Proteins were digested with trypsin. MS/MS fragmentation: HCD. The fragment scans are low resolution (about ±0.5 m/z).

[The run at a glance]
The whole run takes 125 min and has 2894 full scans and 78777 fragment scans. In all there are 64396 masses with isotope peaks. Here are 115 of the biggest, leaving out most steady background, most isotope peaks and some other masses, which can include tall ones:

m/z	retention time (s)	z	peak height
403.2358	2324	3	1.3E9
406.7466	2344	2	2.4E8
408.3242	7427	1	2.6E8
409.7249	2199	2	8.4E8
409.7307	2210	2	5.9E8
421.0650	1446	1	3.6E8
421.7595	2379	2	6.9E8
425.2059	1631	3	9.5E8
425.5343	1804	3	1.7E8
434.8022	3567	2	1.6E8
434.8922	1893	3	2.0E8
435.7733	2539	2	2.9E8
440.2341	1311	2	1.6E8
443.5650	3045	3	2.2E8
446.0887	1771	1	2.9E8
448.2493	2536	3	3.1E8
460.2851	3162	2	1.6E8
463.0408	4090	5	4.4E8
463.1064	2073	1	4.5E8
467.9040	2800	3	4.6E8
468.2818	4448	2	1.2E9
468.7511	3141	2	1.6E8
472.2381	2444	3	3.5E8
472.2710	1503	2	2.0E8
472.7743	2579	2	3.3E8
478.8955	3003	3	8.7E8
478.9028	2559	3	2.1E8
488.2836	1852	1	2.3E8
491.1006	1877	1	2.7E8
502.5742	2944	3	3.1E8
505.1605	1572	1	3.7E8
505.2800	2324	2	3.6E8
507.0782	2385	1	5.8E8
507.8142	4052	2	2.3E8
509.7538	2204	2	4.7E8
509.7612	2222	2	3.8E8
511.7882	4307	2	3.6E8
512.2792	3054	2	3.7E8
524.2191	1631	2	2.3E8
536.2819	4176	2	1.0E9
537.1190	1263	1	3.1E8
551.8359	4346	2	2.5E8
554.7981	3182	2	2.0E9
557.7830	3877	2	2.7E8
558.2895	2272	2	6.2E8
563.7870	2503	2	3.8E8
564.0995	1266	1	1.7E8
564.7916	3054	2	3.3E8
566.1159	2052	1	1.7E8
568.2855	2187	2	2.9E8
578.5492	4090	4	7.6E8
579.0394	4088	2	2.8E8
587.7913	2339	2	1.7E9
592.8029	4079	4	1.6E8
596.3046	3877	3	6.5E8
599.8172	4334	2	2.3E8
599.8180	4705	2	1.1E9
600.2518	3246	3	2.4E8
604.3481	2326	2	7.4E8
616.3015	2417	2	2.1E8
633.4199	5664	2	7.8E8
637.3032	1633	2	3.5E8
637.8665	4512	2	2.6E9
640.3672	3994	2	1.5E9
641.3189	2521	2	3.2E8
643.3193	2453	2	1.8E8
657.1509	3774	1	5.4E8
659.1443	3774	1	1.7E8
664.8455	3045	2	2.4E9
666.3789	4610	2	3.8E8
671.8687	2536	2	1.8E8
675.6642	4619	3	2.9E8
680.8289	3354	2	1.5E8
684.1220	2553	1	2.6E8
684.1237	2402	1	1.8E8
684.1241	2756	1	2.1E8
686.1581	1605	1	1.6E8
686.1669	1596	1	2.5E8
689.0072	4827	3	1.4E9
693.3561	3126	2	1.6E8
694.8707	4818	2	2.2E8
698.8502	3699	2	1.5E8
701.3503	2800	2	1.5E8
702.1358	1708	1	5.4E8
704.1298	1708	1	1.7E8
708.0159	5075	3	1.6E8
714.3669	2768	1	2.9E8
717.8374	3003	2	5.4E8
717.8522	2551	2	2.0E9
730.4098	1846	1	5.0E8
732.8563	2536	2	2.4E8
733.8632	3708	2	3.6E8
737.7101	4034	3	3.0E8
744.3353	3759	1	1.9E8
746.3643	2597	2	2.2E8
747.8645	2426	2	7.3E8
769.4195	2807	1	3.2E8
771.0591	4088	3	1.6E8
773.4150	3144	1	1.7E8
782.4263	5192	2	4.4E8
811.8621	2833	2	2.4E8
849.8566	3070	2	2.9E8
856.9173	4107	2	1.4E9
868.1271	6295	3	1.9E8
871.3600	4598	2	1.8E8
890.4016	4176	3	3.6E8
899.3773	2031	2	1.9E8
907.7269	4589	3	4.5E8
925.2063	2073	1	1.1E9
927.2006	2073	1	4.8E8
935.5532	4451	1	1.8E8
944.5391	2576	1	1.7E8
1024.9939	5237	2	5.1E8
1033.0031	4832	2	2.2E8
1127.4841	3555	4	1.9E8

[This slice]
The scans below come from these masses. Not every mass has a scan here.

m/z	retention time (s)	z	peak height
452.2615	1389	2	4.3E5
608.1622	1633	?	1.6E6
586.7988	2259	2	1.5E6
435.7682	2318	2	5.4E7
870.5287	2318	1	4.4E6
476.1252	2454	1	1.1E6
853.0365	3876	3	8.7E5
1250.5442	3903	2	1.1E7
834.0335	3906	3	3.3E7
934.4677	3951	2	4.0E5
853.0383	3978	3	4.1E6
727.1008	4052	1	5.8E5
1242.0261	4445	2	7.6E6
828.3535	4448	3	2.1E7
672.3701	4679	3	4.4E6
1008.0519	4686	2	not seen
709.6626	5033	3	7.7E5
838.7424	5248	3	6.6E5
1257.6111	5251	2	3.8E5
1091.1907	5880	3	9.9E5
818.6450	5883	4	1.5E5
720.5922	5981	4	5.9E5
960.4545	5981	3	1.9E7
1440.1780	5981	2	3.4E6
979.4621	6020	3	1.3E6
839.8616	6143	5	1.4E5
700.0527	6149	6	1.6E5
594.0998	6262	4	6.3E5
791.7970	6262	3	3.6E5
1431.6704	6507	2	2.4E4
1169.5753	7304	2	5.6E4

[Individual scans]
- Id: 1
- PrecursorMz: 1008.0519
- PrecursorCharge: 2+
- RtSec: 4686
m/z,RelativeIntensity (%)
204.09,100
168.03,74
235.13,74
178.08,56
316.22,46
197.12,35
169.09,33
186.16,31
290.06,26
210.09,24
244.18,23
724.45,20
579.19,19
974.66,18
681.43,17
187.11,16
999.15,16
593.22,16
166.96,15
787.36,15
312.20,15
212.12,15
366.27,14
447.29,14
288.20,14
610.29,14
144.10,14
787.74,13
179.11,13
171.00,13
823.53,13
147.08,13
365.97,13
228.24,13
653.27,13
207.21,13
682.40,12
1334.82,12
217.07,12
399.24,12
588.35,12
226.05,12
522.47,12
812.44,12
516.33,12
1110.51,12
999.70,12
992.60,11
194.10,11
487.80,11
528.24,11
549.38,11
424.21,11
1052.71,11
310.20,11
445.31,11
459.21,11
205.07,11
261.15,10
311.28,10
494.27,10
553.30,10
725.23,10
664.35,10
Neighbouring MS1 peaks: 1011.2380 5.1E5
What each peak is: y1 +K at 147.08, y2 +N at 261.15, y3 +Y at 424.21, y5 +TQ at 653.27, y6 +A at 724.45, y7 +V at 823.53, y12 at 1334.82, b2 +HP at 235.13, b4 +VL at 447.29, b5 +Y at 610.29, b6 +A at 681.43, b9 +PTI at 992.60, y2-NH3 at 244.18, b2-H2O at 217.07, b3-H2O at 316.22, b9-H2O at 974.66, a2 at 207.21, p-H2O^2 at 999.15
Leading candidate: HPVLYAPTILSVATQYNK
Confidence: secure

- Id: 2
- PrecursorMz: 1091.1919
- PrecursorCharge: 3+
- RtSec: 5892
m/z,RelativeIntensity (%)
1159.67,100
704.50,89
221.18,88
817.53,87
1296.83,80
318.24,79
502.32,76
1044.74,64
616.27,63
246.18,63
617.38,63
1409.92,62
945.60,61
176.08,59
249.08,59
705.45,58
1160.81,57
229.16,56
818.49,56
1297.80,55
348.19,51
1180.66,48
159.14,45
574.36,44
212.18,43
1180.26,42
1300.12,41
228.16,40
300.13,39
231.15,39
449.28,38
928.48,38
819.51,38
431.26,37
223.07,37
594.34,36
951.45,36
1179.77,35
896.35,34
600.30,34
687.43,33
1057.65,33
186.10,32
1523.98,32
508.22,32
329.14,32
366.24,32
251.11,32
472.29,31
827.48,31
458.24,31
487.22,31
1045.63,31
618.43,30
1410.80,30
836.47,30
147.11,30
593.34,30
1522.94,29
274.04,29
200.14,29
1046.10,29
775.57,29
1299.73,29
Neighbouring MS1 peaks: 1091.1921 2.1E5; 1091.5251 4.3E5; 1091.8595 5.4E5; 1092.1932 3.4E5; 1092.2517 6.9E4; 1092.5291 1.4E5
What each peak is: y1 +K at 147.11, y2 +V at 246.18, y4 +GQ at 431.26, y5 +A at 502.32, y7 +SD at 704.50, y8 +L at 817.53, y9 +Q at 945.60, y10 +V at 1044.74, y11 +D at 1159.67, y12 +H at 1296.83, y13 +I at 1409.92, y14 +I at 1522.94, y15^2 +M at 827.48, y22^2 at 1179.77, b2 +FT at 249.08, y2-H2O at 228.16, a2 at 221.18, y8 isotope at 818.49, y10 isotope at 1045.63, y11 isotope at 1160.81, y12 isotope at 1297.80, y13 isotope at 1410.80, y14 isotope at 1523.98
Leading candidate: FTSASYQEGGNFISEMIIHDVQLSDAGQVK
Confidence: secure

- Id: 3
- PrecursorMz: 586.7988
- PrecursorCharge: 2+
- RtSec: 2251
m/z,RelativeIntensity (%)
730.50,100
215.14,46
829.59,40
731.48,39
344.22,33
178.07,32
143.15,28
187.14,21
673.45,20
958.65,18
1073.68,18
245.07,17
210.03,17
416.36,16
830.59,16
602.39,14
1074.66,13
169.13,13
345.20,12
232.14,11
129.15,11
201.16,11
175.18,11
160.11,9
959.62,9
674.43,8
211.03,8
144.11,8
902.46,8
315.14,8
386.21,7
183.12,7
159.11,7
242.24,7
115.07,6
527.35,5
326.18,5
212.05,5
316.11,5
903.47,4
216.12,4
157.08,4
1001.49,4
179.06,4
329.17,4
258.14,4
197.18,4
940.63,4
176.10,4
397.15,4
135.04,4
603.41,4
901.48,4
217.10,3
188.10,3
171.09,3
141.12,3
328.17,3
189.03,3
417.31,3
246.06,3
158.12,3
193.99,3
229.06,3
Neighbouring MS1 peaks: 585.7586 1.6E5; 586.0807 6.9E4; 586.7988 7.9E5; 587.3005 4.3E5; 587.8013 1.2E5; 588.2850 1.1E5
What each peak is: y1 +R at 175.18, y2 +G at 232.14, y4 +AL at 416.36, y5 +E[+57.0215] at 602.39, y6 +A at 673.45, y7 +G at 730.50, y8 +V at 829.59, y9 +E at 958.65, y10 +D at 1073.68, b2 +VD at 215.14, b3 +E at 344.22, y9-H2O at 940.63, b2-H2O at 197.18, b3-H2O at 326.18, a2 at 187.14, y4 isotope at 417.31, y5 isotope at 603.41, y6 isotope at 674.43, y7 isotope at 731.48, y8 isotope at 830.59, y9 isotope at 959.62, y10 isotope at 1074.66
Leading candidate: VDEVGAE[+57.0215]ALGR
Confidence: probable

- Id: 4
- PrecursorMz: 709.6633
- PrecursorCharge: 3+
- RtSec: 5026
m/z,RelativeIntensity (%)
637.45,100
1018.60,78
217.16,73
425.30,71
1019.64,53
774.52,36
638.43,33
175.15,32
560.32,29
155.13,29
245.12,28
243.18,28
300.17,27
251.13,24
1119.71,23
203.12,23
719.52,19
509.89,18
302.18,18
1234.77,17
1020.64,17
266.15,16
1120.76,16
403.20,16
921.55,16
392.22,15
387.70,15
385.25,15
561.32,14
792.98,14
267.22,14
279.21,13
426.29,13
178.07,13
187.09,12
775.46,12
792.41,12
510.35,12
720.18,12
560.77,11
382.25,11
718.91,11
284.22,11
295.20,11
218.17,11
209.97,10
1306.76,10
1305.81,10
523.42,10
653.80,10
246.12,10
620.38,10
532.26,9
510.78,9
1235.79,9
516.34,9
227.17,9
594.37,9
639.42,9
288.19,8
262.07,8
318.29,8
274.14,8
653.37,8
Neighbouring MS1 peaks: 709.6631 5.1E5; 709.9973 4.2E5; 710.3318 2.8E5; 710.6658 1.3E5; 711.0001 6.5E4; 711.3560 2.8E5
What each peak is: y1 +R at 175.15, y2 +L at 288.19, y3 +H at 425.30, y5 +PD at 637.45, y6 +H at 774.52, y7 +F at 921.55, y8 +P at 1018.60, y8^2 at 509.89, y9 +T at 1119.71, y9^2 at 560.32, y10 +D at 1234.77, y11 +A at 1305.81, y11^2 at 653.37, y12^2 +M at 718.91, y13^2 +F at 792.41, b2 +[+42.0106]-AE at 243.18, b3 +G at 300.17, y5-NH3 at 620.38, a5 at 516.34, y3 isotope at 426.29, y5 isotope at 638.43, y6 isotope at 775.46, y8 isotope at 1019.64, y9 isotope at 1120.76, y10 isotope at 1235.79, y11 isotope at 1306.76
Leading candidate: [+42.0106]-AEGPFFMADTPFHPDHLR
Confidence: secure

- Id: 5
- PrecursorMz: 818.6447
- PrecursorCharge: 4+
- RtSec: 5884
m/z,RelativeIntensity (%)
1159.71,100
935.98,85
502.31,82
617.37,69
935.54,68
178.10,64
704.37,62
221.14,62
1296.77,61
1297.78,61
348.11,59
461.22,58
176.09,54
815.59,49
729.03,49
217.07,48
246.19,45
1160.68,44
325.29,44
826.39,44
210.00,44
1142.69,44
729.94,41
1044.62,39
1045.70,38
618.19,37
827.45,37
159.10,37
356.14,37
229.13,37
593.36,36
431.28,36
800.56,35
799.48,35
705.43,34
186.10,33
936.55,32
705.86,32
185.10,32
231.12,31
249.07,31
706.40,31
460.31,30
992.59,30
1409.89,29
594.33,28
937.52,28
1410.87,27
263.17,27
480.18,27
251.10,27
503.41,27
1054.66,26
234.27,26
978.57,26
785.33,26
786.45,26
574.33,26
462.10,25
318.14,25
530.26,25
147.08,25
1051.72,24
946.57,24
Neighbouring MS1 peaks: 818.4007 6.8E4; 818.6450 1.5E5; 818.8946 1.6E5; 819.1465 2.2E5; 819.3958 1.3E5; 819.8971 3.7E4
The same neutral mass as scan 2, at another charge and at about the same time. Shared peaks include that scan's y2, y4, y5, y7, y10, y11, y12 and y13.
What each peak is: y1 +K at 147.08, y2 +V at 246.19, y4 +GQ at 431.28, y5 +A at 502.31, y6 +D at 617.37, y7 +S at 704.37, y10 +VQL at 1044.62, y11 +D at 1159.71, y12 +H at 1296.77, y13 +I at 1409.89, y17^2 at 935.54, b2 +FT at 249.07, b7 at 785.33, b2-H2O at 231.12, b3-H2O at 318.14, a2 at 221.14, y5 isotope at 503.41, y7 isotope at 705.43, y11 isotope at 1160.68, y12 isotope at 1297.78, y13 isotope at 1410.87
Leading candidate: FTSASYQEGGNFISEMIIHDVQLSDAGQVK
Confidence: secure

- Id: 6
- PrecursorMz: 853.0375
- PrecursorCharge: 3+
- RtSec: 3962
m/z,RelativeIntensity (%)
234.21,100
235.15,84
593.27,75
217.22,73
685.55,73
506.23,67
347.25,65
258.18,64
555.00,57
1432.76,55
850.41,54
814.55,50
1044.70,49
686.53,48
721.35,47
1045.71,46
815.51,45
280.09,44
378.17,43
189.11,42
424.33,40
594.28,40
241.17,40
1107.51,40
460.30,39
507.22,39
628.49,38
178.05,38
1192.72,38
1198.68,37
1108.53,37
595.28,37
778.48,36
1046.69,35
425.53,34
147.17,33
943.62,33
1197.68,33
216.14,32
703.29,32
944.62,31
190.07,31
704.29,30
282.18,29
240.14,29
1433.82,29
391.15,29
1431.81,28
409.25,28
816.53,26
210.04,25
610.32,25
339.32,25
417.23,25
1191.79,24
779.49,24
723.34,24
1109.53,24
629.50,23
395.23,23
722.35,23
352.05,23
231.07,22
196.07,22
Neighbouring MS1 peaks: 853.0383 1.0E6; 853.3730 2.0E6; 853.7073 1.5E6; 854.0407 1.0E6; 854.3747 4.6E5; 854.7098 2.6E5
What each peak is: y1 +K at 147.17, y2 +S at 234.21, y3 +I at 347.25, y4 +L at 460.30, y4^2 at 231.07, y6 +PA at 628.49, y7 +G at 685.55, y8 +E at 814.55, y9 +E at 943.62, y10 +T at 1044.70, y11 +F at 1191.79, b2 +[+57.0215]-C[+57.0215]C[+57.0215] at 378.17, b3 +Q at 506.23, b4 +S at 593.27, b5 +Q at 721.35, b6 +E at 850.41, b8 +QE at 1107.51, b5-H2O at 703.29, b5 isotope at 722.35
Leading candidate: [+57.0215]-C[+57.0215]C[+57.0215]QSQEQEVC[+57.0215]FTEEGPALISK
Confidence: favoured

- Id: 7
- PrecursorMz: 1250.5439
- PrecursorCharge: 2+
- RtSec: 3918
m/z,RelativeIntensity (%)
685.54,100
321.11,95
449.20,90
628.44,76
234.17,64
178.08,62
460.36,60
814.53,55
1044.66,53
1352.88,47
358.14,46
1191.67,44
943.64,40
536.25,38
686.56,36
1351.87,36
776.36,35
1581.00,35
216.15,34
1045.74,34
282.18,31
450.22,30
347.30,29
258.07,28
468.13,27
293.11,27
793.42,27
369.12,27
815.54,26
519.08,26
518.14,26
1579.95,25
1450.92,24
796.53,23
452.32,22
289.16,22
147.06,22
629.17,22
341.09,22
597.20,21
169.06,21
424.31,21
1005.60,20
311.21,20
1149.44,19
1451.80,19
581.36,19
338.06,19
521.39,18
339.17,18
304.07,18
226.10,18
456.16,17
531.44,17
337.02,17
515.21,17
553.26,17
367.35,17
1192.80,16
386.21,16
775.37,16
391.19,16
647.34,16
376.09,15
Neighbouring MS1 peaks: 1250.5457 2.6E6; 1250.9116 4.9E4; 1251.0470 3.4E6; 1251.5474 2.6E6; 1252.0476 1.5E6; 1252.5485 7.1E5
What each peak is: y1 +K at 147.06, y2 +S at 234.17, y3 +I at 347.30, y4 +L at 460.36, y5 +A at 531.44, y6 +P at 628.44, y7 +G at 685.54, y8 +E at 814.53, y9 +E at 943.64, y10 +T at 1044.66, y11 +F at 1191.67, y12 +C[+57.0215] at 1351.87, y13 +V at 1450.92, y14 +E at 1579.95, b2 +C[+57.0215]C[+57.0215] at 321.11, b3 +Q at 449.20, b4 +S at 536.25, b6 +QE at 793.42, b9 +QEV at 1149.44, y2-H2O at 216.15, y8-H2O at 796.53, b2-NH3 at 304.07, b4-H2O at 518.14, b4-NH3 at 519.08, b5-NH3 at 647.34, b6-H2O at 775.37, b6-NH3 at 776.36, a2 at 293.11, b3 isotope at 450.22, y7 isotope at 686.56, y8 isotope at 815.54, y10 isotope at 1045.74, y11 isotope at 1192.80, y13 isotope at 1451.80
Leading candidate: C[+57.0215]C[+57.0215]QSQEQEVC[+57.0215]FTEEGPALISK
Confidence: secure

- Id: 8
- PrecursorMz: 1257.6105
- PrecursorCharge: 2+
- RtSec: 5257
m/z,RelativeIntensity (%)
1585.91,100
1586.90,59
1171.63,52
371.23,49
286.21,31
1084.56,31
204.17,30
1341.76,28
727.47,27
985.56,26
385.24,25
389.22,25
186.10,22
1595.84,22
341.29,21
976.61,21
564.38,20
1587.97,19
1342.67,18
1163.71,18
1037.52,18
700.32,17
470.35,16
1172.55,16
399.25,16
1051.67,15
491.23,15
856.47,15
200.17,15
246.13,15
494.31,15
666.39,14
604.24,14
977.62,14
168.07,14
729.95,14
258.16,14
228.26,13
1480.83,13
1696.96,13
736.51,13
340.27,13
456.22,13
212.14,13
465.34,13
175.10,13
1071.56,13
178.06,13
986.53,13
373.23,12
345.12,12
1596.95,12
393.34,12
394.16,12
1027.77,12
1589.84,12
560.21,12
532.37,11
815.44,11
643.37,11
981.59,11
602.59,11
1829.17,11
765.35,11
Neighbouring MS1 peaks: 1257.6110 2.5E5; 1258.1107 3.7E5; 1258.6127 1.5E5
What each peak is: y1 +R at 175.10, y5 at 564.38, y6 +Y at 727.47, y7 +E at 856.47, y8 +E at 985.56, y9 +V at 1084.56, y10 +S at 1171.63, y12 +GL at 1341.76, y14 +PF at 1585.91, b3 +IGD at 286.21, b4 +L at 399.25, y15-NH3 at 1696.96, a3 at 258.16, a4 at 371.23, a5 at 470.35, y8 isotope at 986.53, y10 isotope at 1172.55, y12 isotope at 1342.67, y14 isotope at 1586.90
Leading candidate: IGDLVSTDQPFGLSVEEYGFQGR
Confidence: secure

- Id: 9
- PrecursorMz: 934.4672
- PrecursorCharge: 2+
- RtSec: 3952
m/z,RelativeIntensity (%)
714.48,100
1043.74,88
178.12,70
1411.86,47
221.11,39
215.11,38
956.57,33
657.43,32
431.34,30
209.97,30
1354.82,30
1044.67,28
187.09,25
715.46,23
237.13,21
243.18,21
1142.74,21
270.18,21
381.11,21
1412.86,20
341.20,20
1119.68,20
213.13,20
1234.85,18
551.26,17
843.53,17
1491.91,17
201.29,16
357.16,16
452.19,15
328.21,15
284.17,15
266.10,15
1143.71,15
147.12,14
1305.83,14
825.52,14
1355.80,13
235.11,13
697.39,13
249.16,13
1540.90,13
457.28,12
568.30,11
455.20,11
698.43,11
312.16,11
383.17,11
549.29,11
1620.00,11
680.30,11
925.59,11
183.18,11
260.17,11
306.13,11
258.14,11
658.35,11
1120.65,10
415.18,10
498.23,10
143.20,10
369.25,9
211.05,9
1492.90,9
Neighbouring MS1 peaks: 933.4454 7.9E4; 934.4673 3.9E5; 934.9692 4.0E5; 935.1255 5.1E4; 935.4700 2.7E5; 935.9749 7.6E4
What each peak is: y1 +K at 147.12, y2 +L at 260.17, y4 +GN at 431.34, y6 +PE at 657.43, y7 +G at 714.48, y8 +E at 843.53, y9 +L at 956.57, y10 +S at 1043.74, y11 +V at 1142.74, y13 +PD at 1354.82, y14 +G at 1411.86, y15 +E at 1540.90, b2 +VD at 215.11, b3 +I at 328.21, b4 +E at 457.28, b8 at 825.52, y2-NH3 at 243.18, a2 at 187.09, y7-NH3 or y14-H2O^2 at 697.39, p-H2O^2 at 925.59, y6 isotope at 658.35, y7 isotope at 715.46, y10 isotope at 1044.67, y11 isotope at 1143.71, y13 isotope at 1355.80, y14 isotope at 1412.86
Leading candidate: VDIEGPDVSLEGPEGNLK
Confidence: secure

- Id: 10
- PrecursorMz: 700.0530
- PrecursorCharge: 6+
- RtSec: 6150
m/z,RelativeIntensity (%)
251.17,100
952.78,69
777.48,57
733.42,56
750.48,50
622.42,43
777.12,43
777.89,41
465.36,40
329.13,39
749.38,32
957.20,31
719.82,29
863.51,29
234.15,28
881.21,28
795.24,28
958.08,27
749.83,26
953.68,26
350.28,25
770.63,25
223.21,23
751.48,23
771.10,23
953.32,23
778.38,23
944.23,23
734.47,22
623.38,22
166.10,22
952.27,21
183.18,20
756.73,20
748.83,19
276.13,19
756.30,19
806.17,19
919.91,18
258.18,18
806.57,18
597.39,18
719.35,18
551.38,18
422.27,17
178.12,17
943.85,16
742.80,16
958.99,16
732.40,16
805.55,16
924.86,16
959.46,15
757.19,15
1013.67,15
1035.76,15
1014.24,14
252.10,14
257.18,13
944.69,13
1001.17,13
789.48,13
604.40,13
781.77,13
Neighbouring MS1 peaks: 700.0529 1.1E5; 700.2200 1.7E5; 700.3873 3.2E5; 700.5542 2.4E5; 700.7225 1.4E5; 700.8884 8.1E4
What each peak is: y3 +FQK at 422.27, y4 +E at 551.38, y5 +A at 622.42, y6 +Q at 750.48, y7 +L at 863.51, b2 +LH at 251.17, b3 +V at 350.28, b4 +D at 465.36, b7 +PEN at 805.55, b10^2 +FKL at 597.39, y5-H2O at 604.40, y6-NH3 at 733.42, a2 at 223.21, a7 at 777.48, y5 isotope at 623.38, y6-NH3 isotope at 734.47, y6 isotope at 751.48
Leading candidate: LHVDPENFKLLGNVLVVVLARHHGSEFTPLLQAEFQK
Confidence: probable

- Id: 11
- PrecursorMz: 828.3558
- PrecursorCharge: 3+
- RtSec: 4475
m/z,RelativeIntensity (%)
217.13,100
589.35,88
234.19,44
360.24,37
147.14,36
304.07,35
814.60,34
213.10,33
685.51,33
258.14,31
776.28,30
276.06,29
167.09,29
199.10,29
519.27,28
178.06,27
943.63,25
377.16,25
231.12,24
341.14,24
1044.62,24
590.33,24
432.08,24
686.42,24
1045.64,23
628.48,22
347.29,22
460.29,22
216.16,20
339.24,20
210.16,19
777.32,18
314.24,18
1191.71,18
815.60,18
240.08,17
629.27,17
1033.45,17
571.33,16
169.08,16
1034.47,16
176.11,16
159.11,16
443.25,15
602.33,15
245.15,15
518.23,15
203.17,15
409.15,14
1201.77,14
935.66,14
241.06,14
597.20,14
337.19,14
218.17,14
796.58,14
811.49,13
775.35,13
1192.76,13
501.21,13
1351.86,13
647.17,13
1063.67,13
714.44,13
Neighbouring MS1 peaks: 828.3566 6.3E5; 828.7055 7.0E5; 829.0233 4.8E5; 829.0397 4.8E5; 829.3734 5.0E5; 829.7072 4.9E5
Compared with scan 7, the neutral mass is about 17.03 Da lighter. Shared peaks include scan 7's y3, y4, y6, y7, y8, y9, y10 and y11. Moved by the same mass: scan 7's b2 to 304.07, b3 to 432.08, b4 to 519.27, b6 to 776.28.
What each peak is: y1 +K at 147.14, y2 +S at 234.19, y3 +I at 347.29, y4 +L at 460.29, y6 +PA at 628.48, y7 +G at 685.51, y8 +E at 814.60, y9 +E at 943.63, y10 +T at 1044.62, y11 +F at 1191.71, b2 +C[+39.9949]C[+57.0215] at 304.07, b3 +Q at 432.08, b4 +S at 519.27, b5 +Q at 647.17, b6 +E at 776.28, b8 +QE at 1033.45, y2-H2O at 216.16, b4-H2O at 501.21, a2 at 276.06, b6 isotope at 777.32, y8 isotope at 815.60, y11 isotope at 1192.76
Leading candidate: C[+39.9949]C[+57.0215]QSQEQEVC[+57.0215]FTEEGPALISK
Confidence: probable

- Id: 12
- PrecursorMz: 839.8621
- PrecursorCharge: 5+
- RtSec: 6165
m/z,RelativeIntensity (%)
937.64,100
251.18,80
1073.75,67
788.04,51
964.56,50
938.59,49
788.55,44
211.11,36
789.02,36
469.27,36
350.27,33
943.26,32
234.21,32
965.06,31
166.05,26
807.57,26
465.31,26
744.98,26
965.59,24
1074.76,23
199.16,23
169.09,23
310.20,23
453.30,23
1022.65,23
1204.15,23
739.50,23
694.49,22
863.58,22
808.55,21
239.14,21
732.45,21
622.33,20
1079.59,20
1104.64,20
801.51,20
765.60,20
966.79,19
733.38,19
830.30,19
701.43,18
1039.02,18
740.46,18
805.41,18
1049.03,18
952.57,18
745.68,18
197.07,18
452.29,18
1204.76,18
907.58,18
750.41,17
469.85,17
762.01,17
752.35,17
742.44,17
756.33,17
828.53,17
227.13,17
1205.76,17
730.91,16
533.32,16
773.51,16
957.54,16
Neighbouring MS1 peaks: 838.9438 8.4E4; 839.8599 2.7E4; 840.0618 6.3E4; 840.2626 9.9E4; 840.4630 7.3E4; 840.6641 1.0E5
The same neutral mass as scan 10, at another charge and at about the same time. The peaks in common include scan 10's b2, b3, b4, b7, y5, y6 and y7.
What each peak is: y5 at 622.33, y6 +Q at 750.41, y7 +L at 863.58, y9 +PL at 1073.75, y18^2 at 1049.03, y21^2 +VVL at 1204.15, b2 +LH at 251.18, b3 +V at 350.27, b4 +D at 465.31, b7 +PEN at 805.41, b8 +F at 952.57, b13^2 at 739.50, y4-H2O at 533.32, y6-H2O at 732.45, y9 isotope at 1074.76
Leading candidate: LHVDPENFKLLGNVLVVVLARHHGSEFTPLLQAEFQK
Confidence: probable

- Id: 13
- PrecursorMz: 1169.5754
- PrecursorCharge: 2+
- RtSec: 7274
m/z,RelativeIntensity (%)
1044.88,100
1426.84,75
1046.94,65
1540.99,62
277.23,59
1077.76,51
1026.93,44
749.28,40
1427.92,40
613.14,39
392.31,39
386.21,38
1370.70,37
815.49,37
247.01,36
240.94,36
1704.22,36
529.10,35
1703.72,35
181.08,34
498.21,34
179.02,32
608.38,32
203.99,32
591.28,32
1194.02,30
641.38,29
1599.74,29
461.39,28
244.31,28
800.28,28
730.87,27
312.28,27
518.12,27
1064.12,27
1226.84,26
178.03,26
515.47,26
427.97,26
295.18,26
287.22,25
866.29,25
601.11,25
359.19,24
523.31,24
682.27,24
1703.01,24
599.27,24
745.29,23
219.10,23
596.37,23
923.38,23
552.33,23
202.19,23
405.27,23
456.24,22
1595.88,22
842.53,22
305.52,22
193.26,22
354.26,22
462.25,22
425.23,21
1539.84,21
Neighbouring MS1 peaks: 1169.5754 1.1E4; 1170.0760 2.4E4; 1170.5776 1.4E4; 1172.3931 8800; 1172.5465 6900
What each peak is: y7 at 923.38, b1 +[+43.0058]-H at 181.08, b3 +WR at 523.31, b9^2 at 608.38
Leading candidate: [+43.0058]-HWRAEAQRHISDLYEDLR
Confidence: uncertain
Runners-up: MDFELYLGYEYVTALQNLR [outside chance]

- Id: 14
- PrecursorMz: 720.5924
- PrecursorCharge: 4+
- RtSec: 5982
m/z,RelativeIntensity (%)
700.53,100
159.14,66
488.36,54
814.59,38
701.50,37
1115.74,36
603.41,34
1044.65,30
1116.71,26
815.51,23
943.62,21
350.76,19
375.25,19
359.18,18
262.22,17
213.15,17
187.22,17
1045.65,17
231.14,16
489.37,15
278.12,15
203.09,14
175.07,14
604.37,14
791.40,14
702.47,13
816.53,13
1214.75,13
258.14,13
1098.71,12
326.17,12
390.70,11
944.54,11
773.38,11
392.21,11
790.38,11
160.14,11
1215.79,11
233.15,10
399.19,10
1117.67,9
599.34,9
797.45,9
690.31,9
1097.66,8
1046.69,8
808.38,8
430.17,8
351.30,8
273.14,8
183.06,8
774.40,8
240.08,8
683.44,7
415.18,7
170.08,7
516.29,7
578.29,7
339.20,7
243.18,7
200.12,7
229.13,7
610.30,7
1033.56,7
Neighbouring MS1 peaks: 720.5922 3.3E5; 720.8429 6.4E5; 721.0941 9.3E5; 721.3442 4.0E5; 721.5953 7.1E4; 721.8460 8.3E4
What each peak is: y1 +R at 175.07, y2 +S at 262.22, y3 +I at 375.25, y4 +L at 488.36, y5 +D at 603.41, y6 +P at 700.53, y6^2 at 350.76, y7 +N at 814.59, y8 +E at 943.62, y9 +T at 1044.65, y10 +A at 1115.74, y11 +V at 1214.75, b2 +YN at 278.12, b3 +N at 392.21, b4 +W at 578.29, b6 +ET at 808.38, y6-NH3 at 683.44, y7-NH3 at 797.45, y10-H2O at 1097.66, b5-NH3 at 690.31, b6-H2O at 790.38, b6-NH3 at 791.40, Imm-W at 159.14, y4 isotope at 489.37, y5 isotope at 604.37, y6 isotope at 701.50, y7 isotope at 815.51, y8 isotope at 944.54, y9 isotope at 1045.65, y10 isotope at 1116.71, y11 isotope at 1215.79
Leading candidate: YNNWETIEAWTEQVATENPDLISR
Confidence: secure

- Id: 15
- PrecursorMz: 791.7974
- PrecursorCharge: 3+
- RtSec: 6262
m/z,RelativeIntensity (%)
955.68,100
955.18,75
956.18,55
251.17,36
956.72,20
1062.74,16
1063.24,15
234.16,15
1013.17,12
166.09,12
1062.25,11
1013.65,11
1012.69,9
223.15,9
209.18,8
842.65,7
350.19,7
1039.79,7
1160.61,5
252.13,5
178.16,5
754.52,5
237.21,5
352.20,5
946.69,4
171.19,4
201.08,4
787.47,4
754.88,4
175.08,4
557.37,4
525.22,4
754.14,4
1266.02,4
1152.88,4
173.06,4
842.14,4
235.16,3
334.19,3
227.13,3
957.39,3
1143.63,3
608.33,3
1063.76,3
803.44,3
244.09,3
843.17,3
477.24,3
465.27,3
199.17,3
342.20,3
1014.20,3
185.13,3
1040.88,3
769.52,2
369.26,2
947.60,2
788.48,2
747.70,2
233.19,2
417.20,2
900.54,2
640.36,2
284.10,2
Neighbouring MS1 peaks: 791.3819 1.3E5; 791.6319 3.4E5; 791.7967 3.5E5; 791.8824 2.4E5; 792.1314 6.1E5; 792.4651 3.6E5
What each peak is: y1 +R at 175.08, y5 at 557.37, y7 +LV at 769.52, y10 +GNV at 1039.79, y11 +L at 1152.88, y12 +L at 1266.02, y15^2 +NFR at 842.14, y17^2 +PE at 955.18, y18^2 +D at 1012.69, y19^2 +V at 1062.25, b2 +LH at 251.17, b3 +V at 350.19, b4 +D at 465.27, y3-NH3 at 342.20, b2-NH3 at 234.16, b7-H2O at 787.47, a2 at 223.15, b7-H2O isotope at 788.48, y10 isotope at 1040.88
Leading candidate: LHVDPENFRLLGNVLVVVLAR
Confidence: secure

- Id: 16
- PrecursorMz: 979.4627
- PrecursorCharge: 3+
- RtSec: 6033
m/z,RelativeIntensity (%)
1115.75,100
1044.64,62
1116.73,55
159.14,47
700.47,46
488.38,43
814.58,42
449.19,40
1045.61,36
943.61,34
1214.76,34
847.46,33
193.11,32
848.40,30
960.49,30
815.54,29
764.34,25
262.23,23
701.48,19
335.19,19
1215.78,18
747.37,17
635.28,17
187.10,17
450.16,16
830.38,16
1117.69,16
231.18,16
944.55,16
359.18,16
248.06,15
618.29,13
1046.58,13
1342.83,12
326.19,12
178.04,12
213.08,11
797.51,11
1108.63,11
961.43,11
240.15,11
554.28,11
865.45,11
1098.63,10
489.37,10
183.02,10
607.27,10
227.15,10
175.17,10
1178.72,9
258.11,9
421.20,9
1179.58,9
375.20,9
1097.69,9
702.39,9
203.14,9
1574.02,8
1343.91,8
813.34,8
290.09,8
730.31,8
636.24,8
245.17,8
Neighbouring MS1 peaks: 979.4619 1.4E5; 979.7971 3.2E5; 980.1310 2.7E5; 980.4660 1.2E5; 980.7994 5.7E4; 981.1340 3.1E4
Relative to scan 14, this peptide measures about 57.03 Da heavier. Shared peaks include that scan's y3, y4, y6, y7, y8, y9, y10 and y11. Moved by the same mass: scan 14's b2 to 335.19, b3 to 449.19, b4 to 635.28, b6 to 865.45.
What each peak is: y1 +R at 175.17, y2 +S at 262.23, y3 +I at 375.20, y4 +L at 488.38, y6 +PD at 700.47, y7 +N at 814.58, y8 +E at 943.61, y9 +T at 1044.64, y10 +A at 1115.75, y11 +V at 1214.76, y12 +Q at 1342.83, b2 +[+57.0215]-YN at 335.19, b3 +N at 449.19, b4 +W at 635.28, b5 +E at 764.34, b6 +T at 865.45, b8^2 +IE at 554.28, b9 +A at 1178.72, y2-NH3 at 245.17, y7-NH3 at 797.51, y10-H2O at 1097.69, y10-NH3 at 1098.63, b4-NH3 at 618.29, b5-NH3 at 747.37, b6-H2O at 847.46, b7-H2O at 960.49, a1 at 193.11, a3 at 421.20, Imm-W at 159.14, b3 isotope at 450.16, y4 isotope at 489.37, b4 isotope at 636.24, y6 isotope at 701.48, y7 isotope at 815.54, y8 isotope at 944.55, y9 isotope at 1045.61, y10 isotope at 1116.73, b9 isotope at 1179.58, y11 isotope at 1215.78, y12 isotope at 1343.91
Leading candidate: [+57.0215]-YNNWETIEAWTEQVATENPDLISR
Confidence: favoured

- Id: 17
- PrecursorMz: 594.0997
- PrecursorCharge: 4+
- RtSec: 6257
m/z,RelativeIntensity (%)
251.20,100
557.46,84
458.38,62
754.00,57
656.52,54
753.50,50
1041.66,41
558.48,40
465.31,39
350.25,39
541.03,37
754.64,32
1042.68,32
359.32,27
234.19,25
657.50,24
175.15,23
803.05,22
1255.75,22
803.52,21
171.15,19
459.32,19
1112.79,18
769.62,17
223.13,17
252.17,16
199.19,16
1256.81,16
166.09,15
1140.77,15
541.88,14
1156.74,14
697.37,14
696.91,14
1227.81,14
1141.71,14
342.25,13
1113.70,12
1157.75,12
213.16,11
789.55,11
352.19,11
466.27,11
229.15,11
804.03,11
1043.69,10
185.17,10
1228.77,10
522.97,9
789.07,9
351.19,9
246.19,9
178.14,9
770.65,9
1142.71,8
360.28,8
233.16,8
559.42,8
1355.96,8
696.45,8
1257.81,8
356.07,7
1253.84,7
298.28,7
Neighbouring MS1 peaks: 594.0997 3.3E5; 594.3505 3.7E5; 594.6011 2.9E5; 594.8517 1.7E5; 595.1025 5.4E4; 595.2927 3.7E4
Same neutral mass as scan 15, at another charge and at about the same time. Recurring here: scan 15's b2, b3, b4, y1, y5 and y7.
What each peak is: y1 +R at 175.15, y2 +A at 246.19, y3 +L at 359.32, y4 +V at 458.38, y5 +V at 557.46, y6 +V at 656.52, y7 +L at 769.62, b2 +LH at 251.20, b3 +V at 350.25, b4 +D at 465.31, b12^2 at 696.45, b13^2 +N at 753.50, b14^2 +V at 803.05, y2-NH3 at 229.15, y3-NH3 at 342.25, a2 at 223.13, b3 isotope at 351.19, y3 isotope at 360.28, y4 isotope at 459.32, b4 isotope at 466.27, y5 isotope at 558.48, y6 isotope at 657.50, y7 isotope at 770.65
Leading candidate: LHVDPENFRLLGNVLVVVLAR
Confidence: secure

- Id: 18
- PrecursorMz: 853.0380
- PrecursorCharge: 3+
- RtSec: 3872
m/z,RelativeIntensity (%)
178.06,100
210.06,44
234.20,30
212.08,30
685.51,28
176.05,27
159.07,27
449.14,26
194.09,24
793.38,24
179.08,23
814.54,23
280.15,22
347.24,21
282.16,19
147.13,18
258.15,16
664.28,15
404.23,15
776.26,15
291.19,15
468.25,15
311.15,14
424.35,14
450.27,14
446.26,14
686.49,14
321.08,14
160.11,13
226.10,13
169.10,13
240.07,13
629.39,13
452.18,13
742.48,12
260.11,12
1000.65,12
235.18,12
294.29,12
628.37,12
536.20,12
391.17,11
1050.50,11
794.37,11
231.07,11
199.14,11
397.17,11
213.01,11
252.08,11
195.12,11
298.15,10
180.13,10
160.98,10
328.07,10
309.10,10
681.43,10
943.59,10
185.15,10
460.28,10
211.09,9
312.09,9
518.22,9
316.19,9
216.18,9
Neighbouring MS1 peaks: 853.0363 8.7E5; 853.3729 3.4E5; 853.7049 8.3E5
Compared with scan 7, this peptide measures about 57.02 Da heavier. Shared peaks include that scan's b6, y1, y2, y3, y4, y6, y7 and y8. Shifted by that mass: that scan's y9 to 1000.65.
What each peak is: y1 +K at 147.13, y2 +S at 234.20, y3 +I at 347.24, y4 +L at 460.28, y6 +PA at 628.37, y7 +G at 685.51, y8 +E at 814.54, y9 +E[+57.0215] at 1000.65, b2 +C[+57.0215]C[+57.0215] at 321.08, b3 +Q at 449.14, b4 +S at 536.20, b5 +Q at 664.28, b6 +E at 793.38, b8 +QE at 1050.50, y2-H2O at 216.18, b4-H2O at 518.22, b6-NH3 at 776.26, y7 isotope at 686.49, b6 isotope at 794.37
Leading candidate: C[+57.0215]C[+57.0215]QSQEQEVC[+57.0215]FTE[+57.0215]EGPALISK
Confidence: uncertain
Runners-up: C[+57.0215]C[+57.0215]QSQEQE[+57.0215]VC[+57.0215]FTEEGPALISK [outside chance]; C[+57.0215]C[+57.0215]QSQEQEVC[+57.0215]FTEE[+57.0215]GPALISK [outside chance]

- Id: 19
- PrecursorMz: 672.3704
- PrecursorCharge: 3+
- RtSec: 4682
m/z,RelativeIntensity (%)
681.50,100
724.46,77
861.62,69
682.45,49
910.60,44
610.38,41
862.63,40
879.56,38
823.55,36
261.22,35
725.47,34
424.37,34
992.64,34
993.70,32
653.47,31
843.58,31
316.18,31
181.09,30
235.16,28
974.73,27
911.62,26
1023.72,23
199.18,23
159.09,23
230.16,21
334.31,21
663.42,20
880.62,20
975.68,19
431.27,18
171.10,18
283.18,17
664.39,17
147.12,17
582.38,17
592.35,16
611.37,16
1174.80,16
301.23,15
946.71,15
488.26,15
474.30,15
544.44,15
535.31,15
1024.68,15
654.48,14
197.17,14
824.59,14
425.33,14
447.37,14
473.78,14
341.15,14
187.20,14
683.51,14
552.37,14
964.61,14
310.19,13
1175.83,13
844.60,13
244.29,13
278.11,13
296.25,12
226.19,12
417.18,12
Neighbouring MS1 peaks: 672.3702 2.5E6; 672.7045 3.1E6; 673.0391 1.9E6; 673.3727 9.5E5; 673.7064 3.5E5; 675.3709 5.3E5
Same neutral mass as scan 1, at another charge and at about the same time. Recurring here: scan 1's b6, b9, y1, y2, y3, y5, y6 and y7.
What each peak is: y1 +K at 147.12, y2 +N at 261.22, y3 +Y at 424.37, y4 +Q at 552.37, y5 +T at 653.47, y6 +A at 724.46, y7 +V at 823.55, y8 +S at 910.60, y9 +L at 1023.72, b2 +HP at 235.16, b3 +V at 334.31, b4 +L at 447.37, b5 +Y at 610.38, b6 +A at 681.50, b8 +PT at 879.56, b9 +I at 992.64, y4-NH3 at 535.31, b5-H2O at 592.35, b6-H2O at 663.42, b10-H2O^2 at 544.44, b11-H2O at 1174.80, b5 isotope at 611.37, y5 isotope at 654.48, b6 isotope at 682.45, y6 isotope at 725.47, y7 isotope at 824.59, b8 isotope at 880.62, y8 isotope at 911.62, y9 isotope at 1024.68, b11-H2O isotope at 1175.83
Leading candidate: HPVLYAPTILSVATQYNK
Confidence: secure

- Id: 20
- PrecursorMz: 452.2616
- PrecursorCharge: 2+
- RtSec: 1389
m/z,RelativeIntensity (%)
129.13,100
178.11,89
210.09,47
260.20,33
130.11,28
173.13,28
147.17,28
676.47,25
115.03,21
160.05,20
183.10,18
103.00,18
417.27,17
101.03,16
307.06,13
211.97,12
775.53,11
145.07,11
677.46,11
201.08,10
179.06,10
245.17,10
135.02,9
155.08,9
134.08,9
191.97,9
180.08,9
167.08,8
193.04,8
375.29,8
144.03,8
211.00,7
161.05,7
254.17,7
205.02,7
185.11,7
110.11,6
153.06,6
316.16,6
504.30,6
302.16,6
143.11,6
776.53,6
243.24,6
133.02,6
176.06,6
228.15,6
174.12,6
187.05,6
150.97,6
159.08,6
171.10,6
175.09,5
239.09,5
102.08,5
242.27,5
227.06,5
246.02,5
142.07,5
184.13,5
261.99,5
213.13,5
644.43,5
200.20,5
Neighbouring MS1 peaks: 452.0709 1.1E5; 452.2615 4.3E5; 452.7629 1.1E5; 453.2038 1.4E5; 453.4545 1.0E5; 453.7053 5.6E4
What each peak is: y1 +K at 147.17, y2 +L at 260.20, y3 +D at 375.29, y4 +E at 504.30, y6 +TA at 676.47, y7 +V at 775.53, b2 +KV at 228.15, b6 at 644.43, y1-H2O at 129.13, y2-H2O at 242.27, y2-NH3 at 243.24, b2-H2O at 210.09, a1 at 101.03, a2 at 200.20, y6 isotope at 677.46, y7 isotope at 776.53
Leading candidate: KVTAEDLK
Confidence: secure

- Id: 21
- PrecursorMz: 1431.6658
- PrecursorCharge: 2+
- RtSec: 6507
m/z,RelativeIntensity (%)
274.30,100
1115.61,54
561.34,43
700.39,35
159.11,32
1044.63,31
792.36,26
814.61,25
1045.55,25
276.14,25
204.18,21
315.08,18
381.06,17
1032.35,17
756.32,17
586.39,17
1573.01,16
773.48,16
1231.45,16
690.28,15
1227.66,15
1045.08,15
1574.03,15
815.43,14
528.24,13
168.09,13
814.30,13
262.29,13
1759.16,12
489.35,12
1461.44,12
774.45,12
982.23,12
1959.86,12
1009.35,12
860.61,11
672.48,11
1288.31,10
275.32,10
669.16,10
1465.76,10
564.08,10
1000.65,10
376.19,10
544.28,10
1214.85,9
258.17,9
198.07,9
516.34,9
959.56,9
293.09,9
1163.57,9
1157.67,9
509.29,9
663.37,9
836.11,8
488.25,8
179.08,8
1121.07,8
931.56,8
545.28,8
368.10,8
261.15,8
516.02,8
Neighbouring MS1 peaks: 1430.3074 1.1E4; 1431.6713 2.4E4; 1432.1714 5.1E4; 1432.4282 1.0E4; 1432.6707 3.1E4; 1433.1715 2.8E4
What each peak is: y2 +SR at 262.29, y4 +LI at 488.25, y6 +PD at 700.39, y7 +N at 814.61, y9 +TE at 1044.63, y10 +A at 1115.61, y11 +V at 1214.85, y14 +TEQ at 1573.01, y15 +W at 1759.16, b2 +YN[-17.0265] at 261.15, b4 +NW at 561.34, b5 +E at 690.28, y5-NH3 at 586.39, b4-NH3 at 544.28, b6-H2O at 773.48, Imm-W at 159.11, y7 isotope at 815.43, y14 isotope at 1574.03
Leading candidate: YN[-17.0265]NWETIEAWTEQVATENPDLISR
Confidence: uncertain
Runners-up: YNN[-17.0265]WETIEAWTEQVATENPDLISR [outside chance]

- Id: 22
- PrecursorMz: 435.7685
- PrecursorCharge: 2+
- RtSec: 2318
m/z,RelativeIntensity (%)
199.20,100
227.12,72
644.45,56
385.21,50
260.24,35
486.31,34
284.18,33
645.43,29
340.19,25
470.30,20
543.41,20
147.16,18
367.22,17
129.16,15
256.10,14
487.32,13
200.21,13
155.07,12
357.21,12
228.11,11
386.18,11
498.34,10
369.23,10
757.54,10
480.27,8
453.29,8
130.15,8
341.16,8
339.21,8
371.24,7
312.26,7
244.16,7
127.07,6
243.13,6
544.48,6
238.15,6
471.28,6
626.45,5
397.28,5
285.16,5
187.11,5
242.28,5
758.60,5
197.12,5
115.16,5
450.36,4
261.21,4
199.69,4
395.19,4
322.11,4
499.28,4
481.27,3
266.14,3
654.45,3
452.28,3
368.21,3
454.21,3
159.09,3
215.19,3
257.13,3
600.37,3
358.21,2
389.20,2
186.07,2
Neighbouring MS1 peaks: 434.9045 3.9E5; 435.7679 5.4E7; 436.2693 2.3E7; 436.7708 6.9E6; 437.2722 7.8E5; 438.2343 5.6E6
What each peak is: y1 +K at 147.16, y2 +I at 260.24, y3 +E at 389.20, y4 +P at 486.31, y5 +G at 543.41, y6 +T at 644.45, y7 +I at 757.54, b2 +II at 227.12, b4 +TG at 385.21, y1-H2O at 129.16, y2-H2O at 242.28, y3-H2O at 371.24, y6-H2O at 626.45, b4-H2O at 367.22, a2 at 199.20, b4-H2O isotope at 368.21, b4 isotope at 386.18, y4 isotope at 487.32, y5 isotope at 544.48, y6 isotope at 645.43, y7 isotope at 758.60
Leading candidate: IITGPEIK
Confidence: secure

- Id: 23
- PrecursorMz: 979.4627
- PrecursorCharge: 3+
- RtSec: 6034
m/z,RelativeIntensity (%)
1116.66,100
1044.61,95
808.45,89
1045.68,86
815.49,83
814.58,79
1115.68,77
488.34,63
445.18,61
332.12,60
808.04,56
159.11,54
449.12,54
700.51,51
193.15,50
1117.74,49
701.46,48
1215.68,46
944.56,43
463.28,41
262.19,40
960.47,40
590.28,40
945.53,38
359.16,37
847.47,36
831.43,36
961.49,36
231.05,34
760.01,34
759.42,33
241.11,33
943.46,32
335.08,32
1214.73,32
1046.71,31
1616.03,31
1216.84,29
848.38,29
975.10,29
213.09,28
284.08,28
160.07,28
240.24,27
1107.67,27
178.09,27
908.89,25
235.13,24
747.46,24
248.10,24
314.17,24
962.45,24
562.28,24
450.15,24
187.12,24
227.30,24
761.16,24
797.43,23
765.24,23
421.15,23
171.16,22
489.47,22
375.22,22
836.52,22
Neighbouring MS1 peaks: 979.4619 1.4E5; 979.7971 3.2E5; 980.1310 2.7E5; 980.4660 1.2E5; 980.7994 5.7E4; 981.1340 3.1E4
Relative to scan 14, the neutral mass is about 57.03 Da heavier. Recurring here: scan 14's y3, y4, y6, y7, y8, y9, y10 and y11. Shifted by that mass: scan 14's b2 to 335.08, b3 to 449.12.
What each peak is: y2 +SR at 262.19, y3 +I at 375.22, y4 +L at 488.34, y6 +PD at 700.51, y7 +N at 814.58, y8 +E at 943.46, y9 +T at 1044.61, y10 +A at 1115.68, y11 +V at 1214.73, b2 +[+57.0215]-YN at 335.08, b3 +N at 449.12, b8 at 1107.67, b7-H2O at 960.47, a1 at 193.15, Imm-W at 159.11, y4 isotope at 489.47
Leading candidate: [+57.0215]-YNNWETIEAWTEQVATENPDLISR
Confidence: favoured

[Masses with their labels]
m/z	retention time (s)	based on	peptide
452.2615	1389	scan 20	KVTAEDLK
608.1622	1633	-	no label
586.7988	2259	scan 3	VDEVGAE[+57.0215]ALGR
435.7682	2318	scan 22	IITGPEIK
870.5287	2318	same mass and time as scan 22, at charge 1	IITGPEIK
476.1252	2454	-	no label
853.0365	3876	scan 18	C[+57.0215]C[+57.0215]QSQEQEVC[+57.0215]FTE[+57.0215]EGPALISK (uncertain)
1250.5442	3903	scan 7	C[+57.0215]C[+57.0215]QSQEQEVC[+57.0215]FTEEGPALISK
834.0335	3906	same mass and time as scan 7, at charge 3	C[+57.0215]C[+57.0215]QSQEQEVC[+57.0215]FTEEGPALISK
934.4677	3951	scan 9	VDIEGPDVSLEGPEGNLK
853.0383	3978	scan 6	[+57.0215]-C[+57.0215]C[+57.0215]QSQEQEVC[+57.0215]FTEEGPALISK (uncertain)
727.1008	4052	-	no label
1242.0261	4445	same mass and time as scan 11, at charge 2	C[+39.9949]C[+57.0215]QSQEQEVC[+57.0215]FTEEGPALISK
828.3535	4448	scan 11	C[+39.9949]C[+57.0215]QSQEQEVC[+57.0215]FTEEGPALISK
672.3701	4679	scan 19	HPVLYAPTILSVATQYNK
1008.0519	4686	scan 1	HPVLYAPTILSVATQYNK
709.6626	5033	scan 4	[+42.0106]-AEGPFFMADTPFHPDHLR
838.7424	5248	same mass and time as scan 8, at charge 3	IGDLVSTDQPFGLSVEEYGFQGR
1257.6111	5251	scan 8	IGDLVSTDQPFGLSVEEYGFQGR
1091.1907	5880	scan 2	FTSASYQEGGNFISEMIIHDVQLSDAGQVK
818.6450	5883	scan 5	FTSASYQEGGNFISEMIIHDVQLSDAGQVK
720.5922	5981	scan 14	YNNWETIEAWTEQVATENPDLISR
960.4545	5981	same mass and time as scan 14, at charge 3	YNNWETIEAWTEQVATENPDLISR
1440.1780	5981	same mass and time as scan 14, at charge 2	YNNWETIEAWTEQVATENPDLISR
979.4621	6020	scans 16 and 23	[+57.0215]-YNNWETIEAWTEQVATENPDLISR (uncertain)
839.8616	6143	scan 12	LHVDPENFKLLGNVLVVVLARHHGSEFTPLLQAEFQK
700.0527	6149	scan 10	LHVDPENFKLLGNVLVVVLARHHGSEFTPLLQAEFQK
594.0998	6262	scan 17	LHVDPENFRLLGNVLVVVLAR
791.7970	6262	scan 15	LHVDPENFRLLGNVLVVVLAR
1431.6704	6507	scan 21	YN[-17.0265]NWETIEAWTEQVATENPDLISR (only a guess)
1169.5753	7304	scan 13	[+43.0058]-HWRAEAQRHISDLYEDLR (only a guess)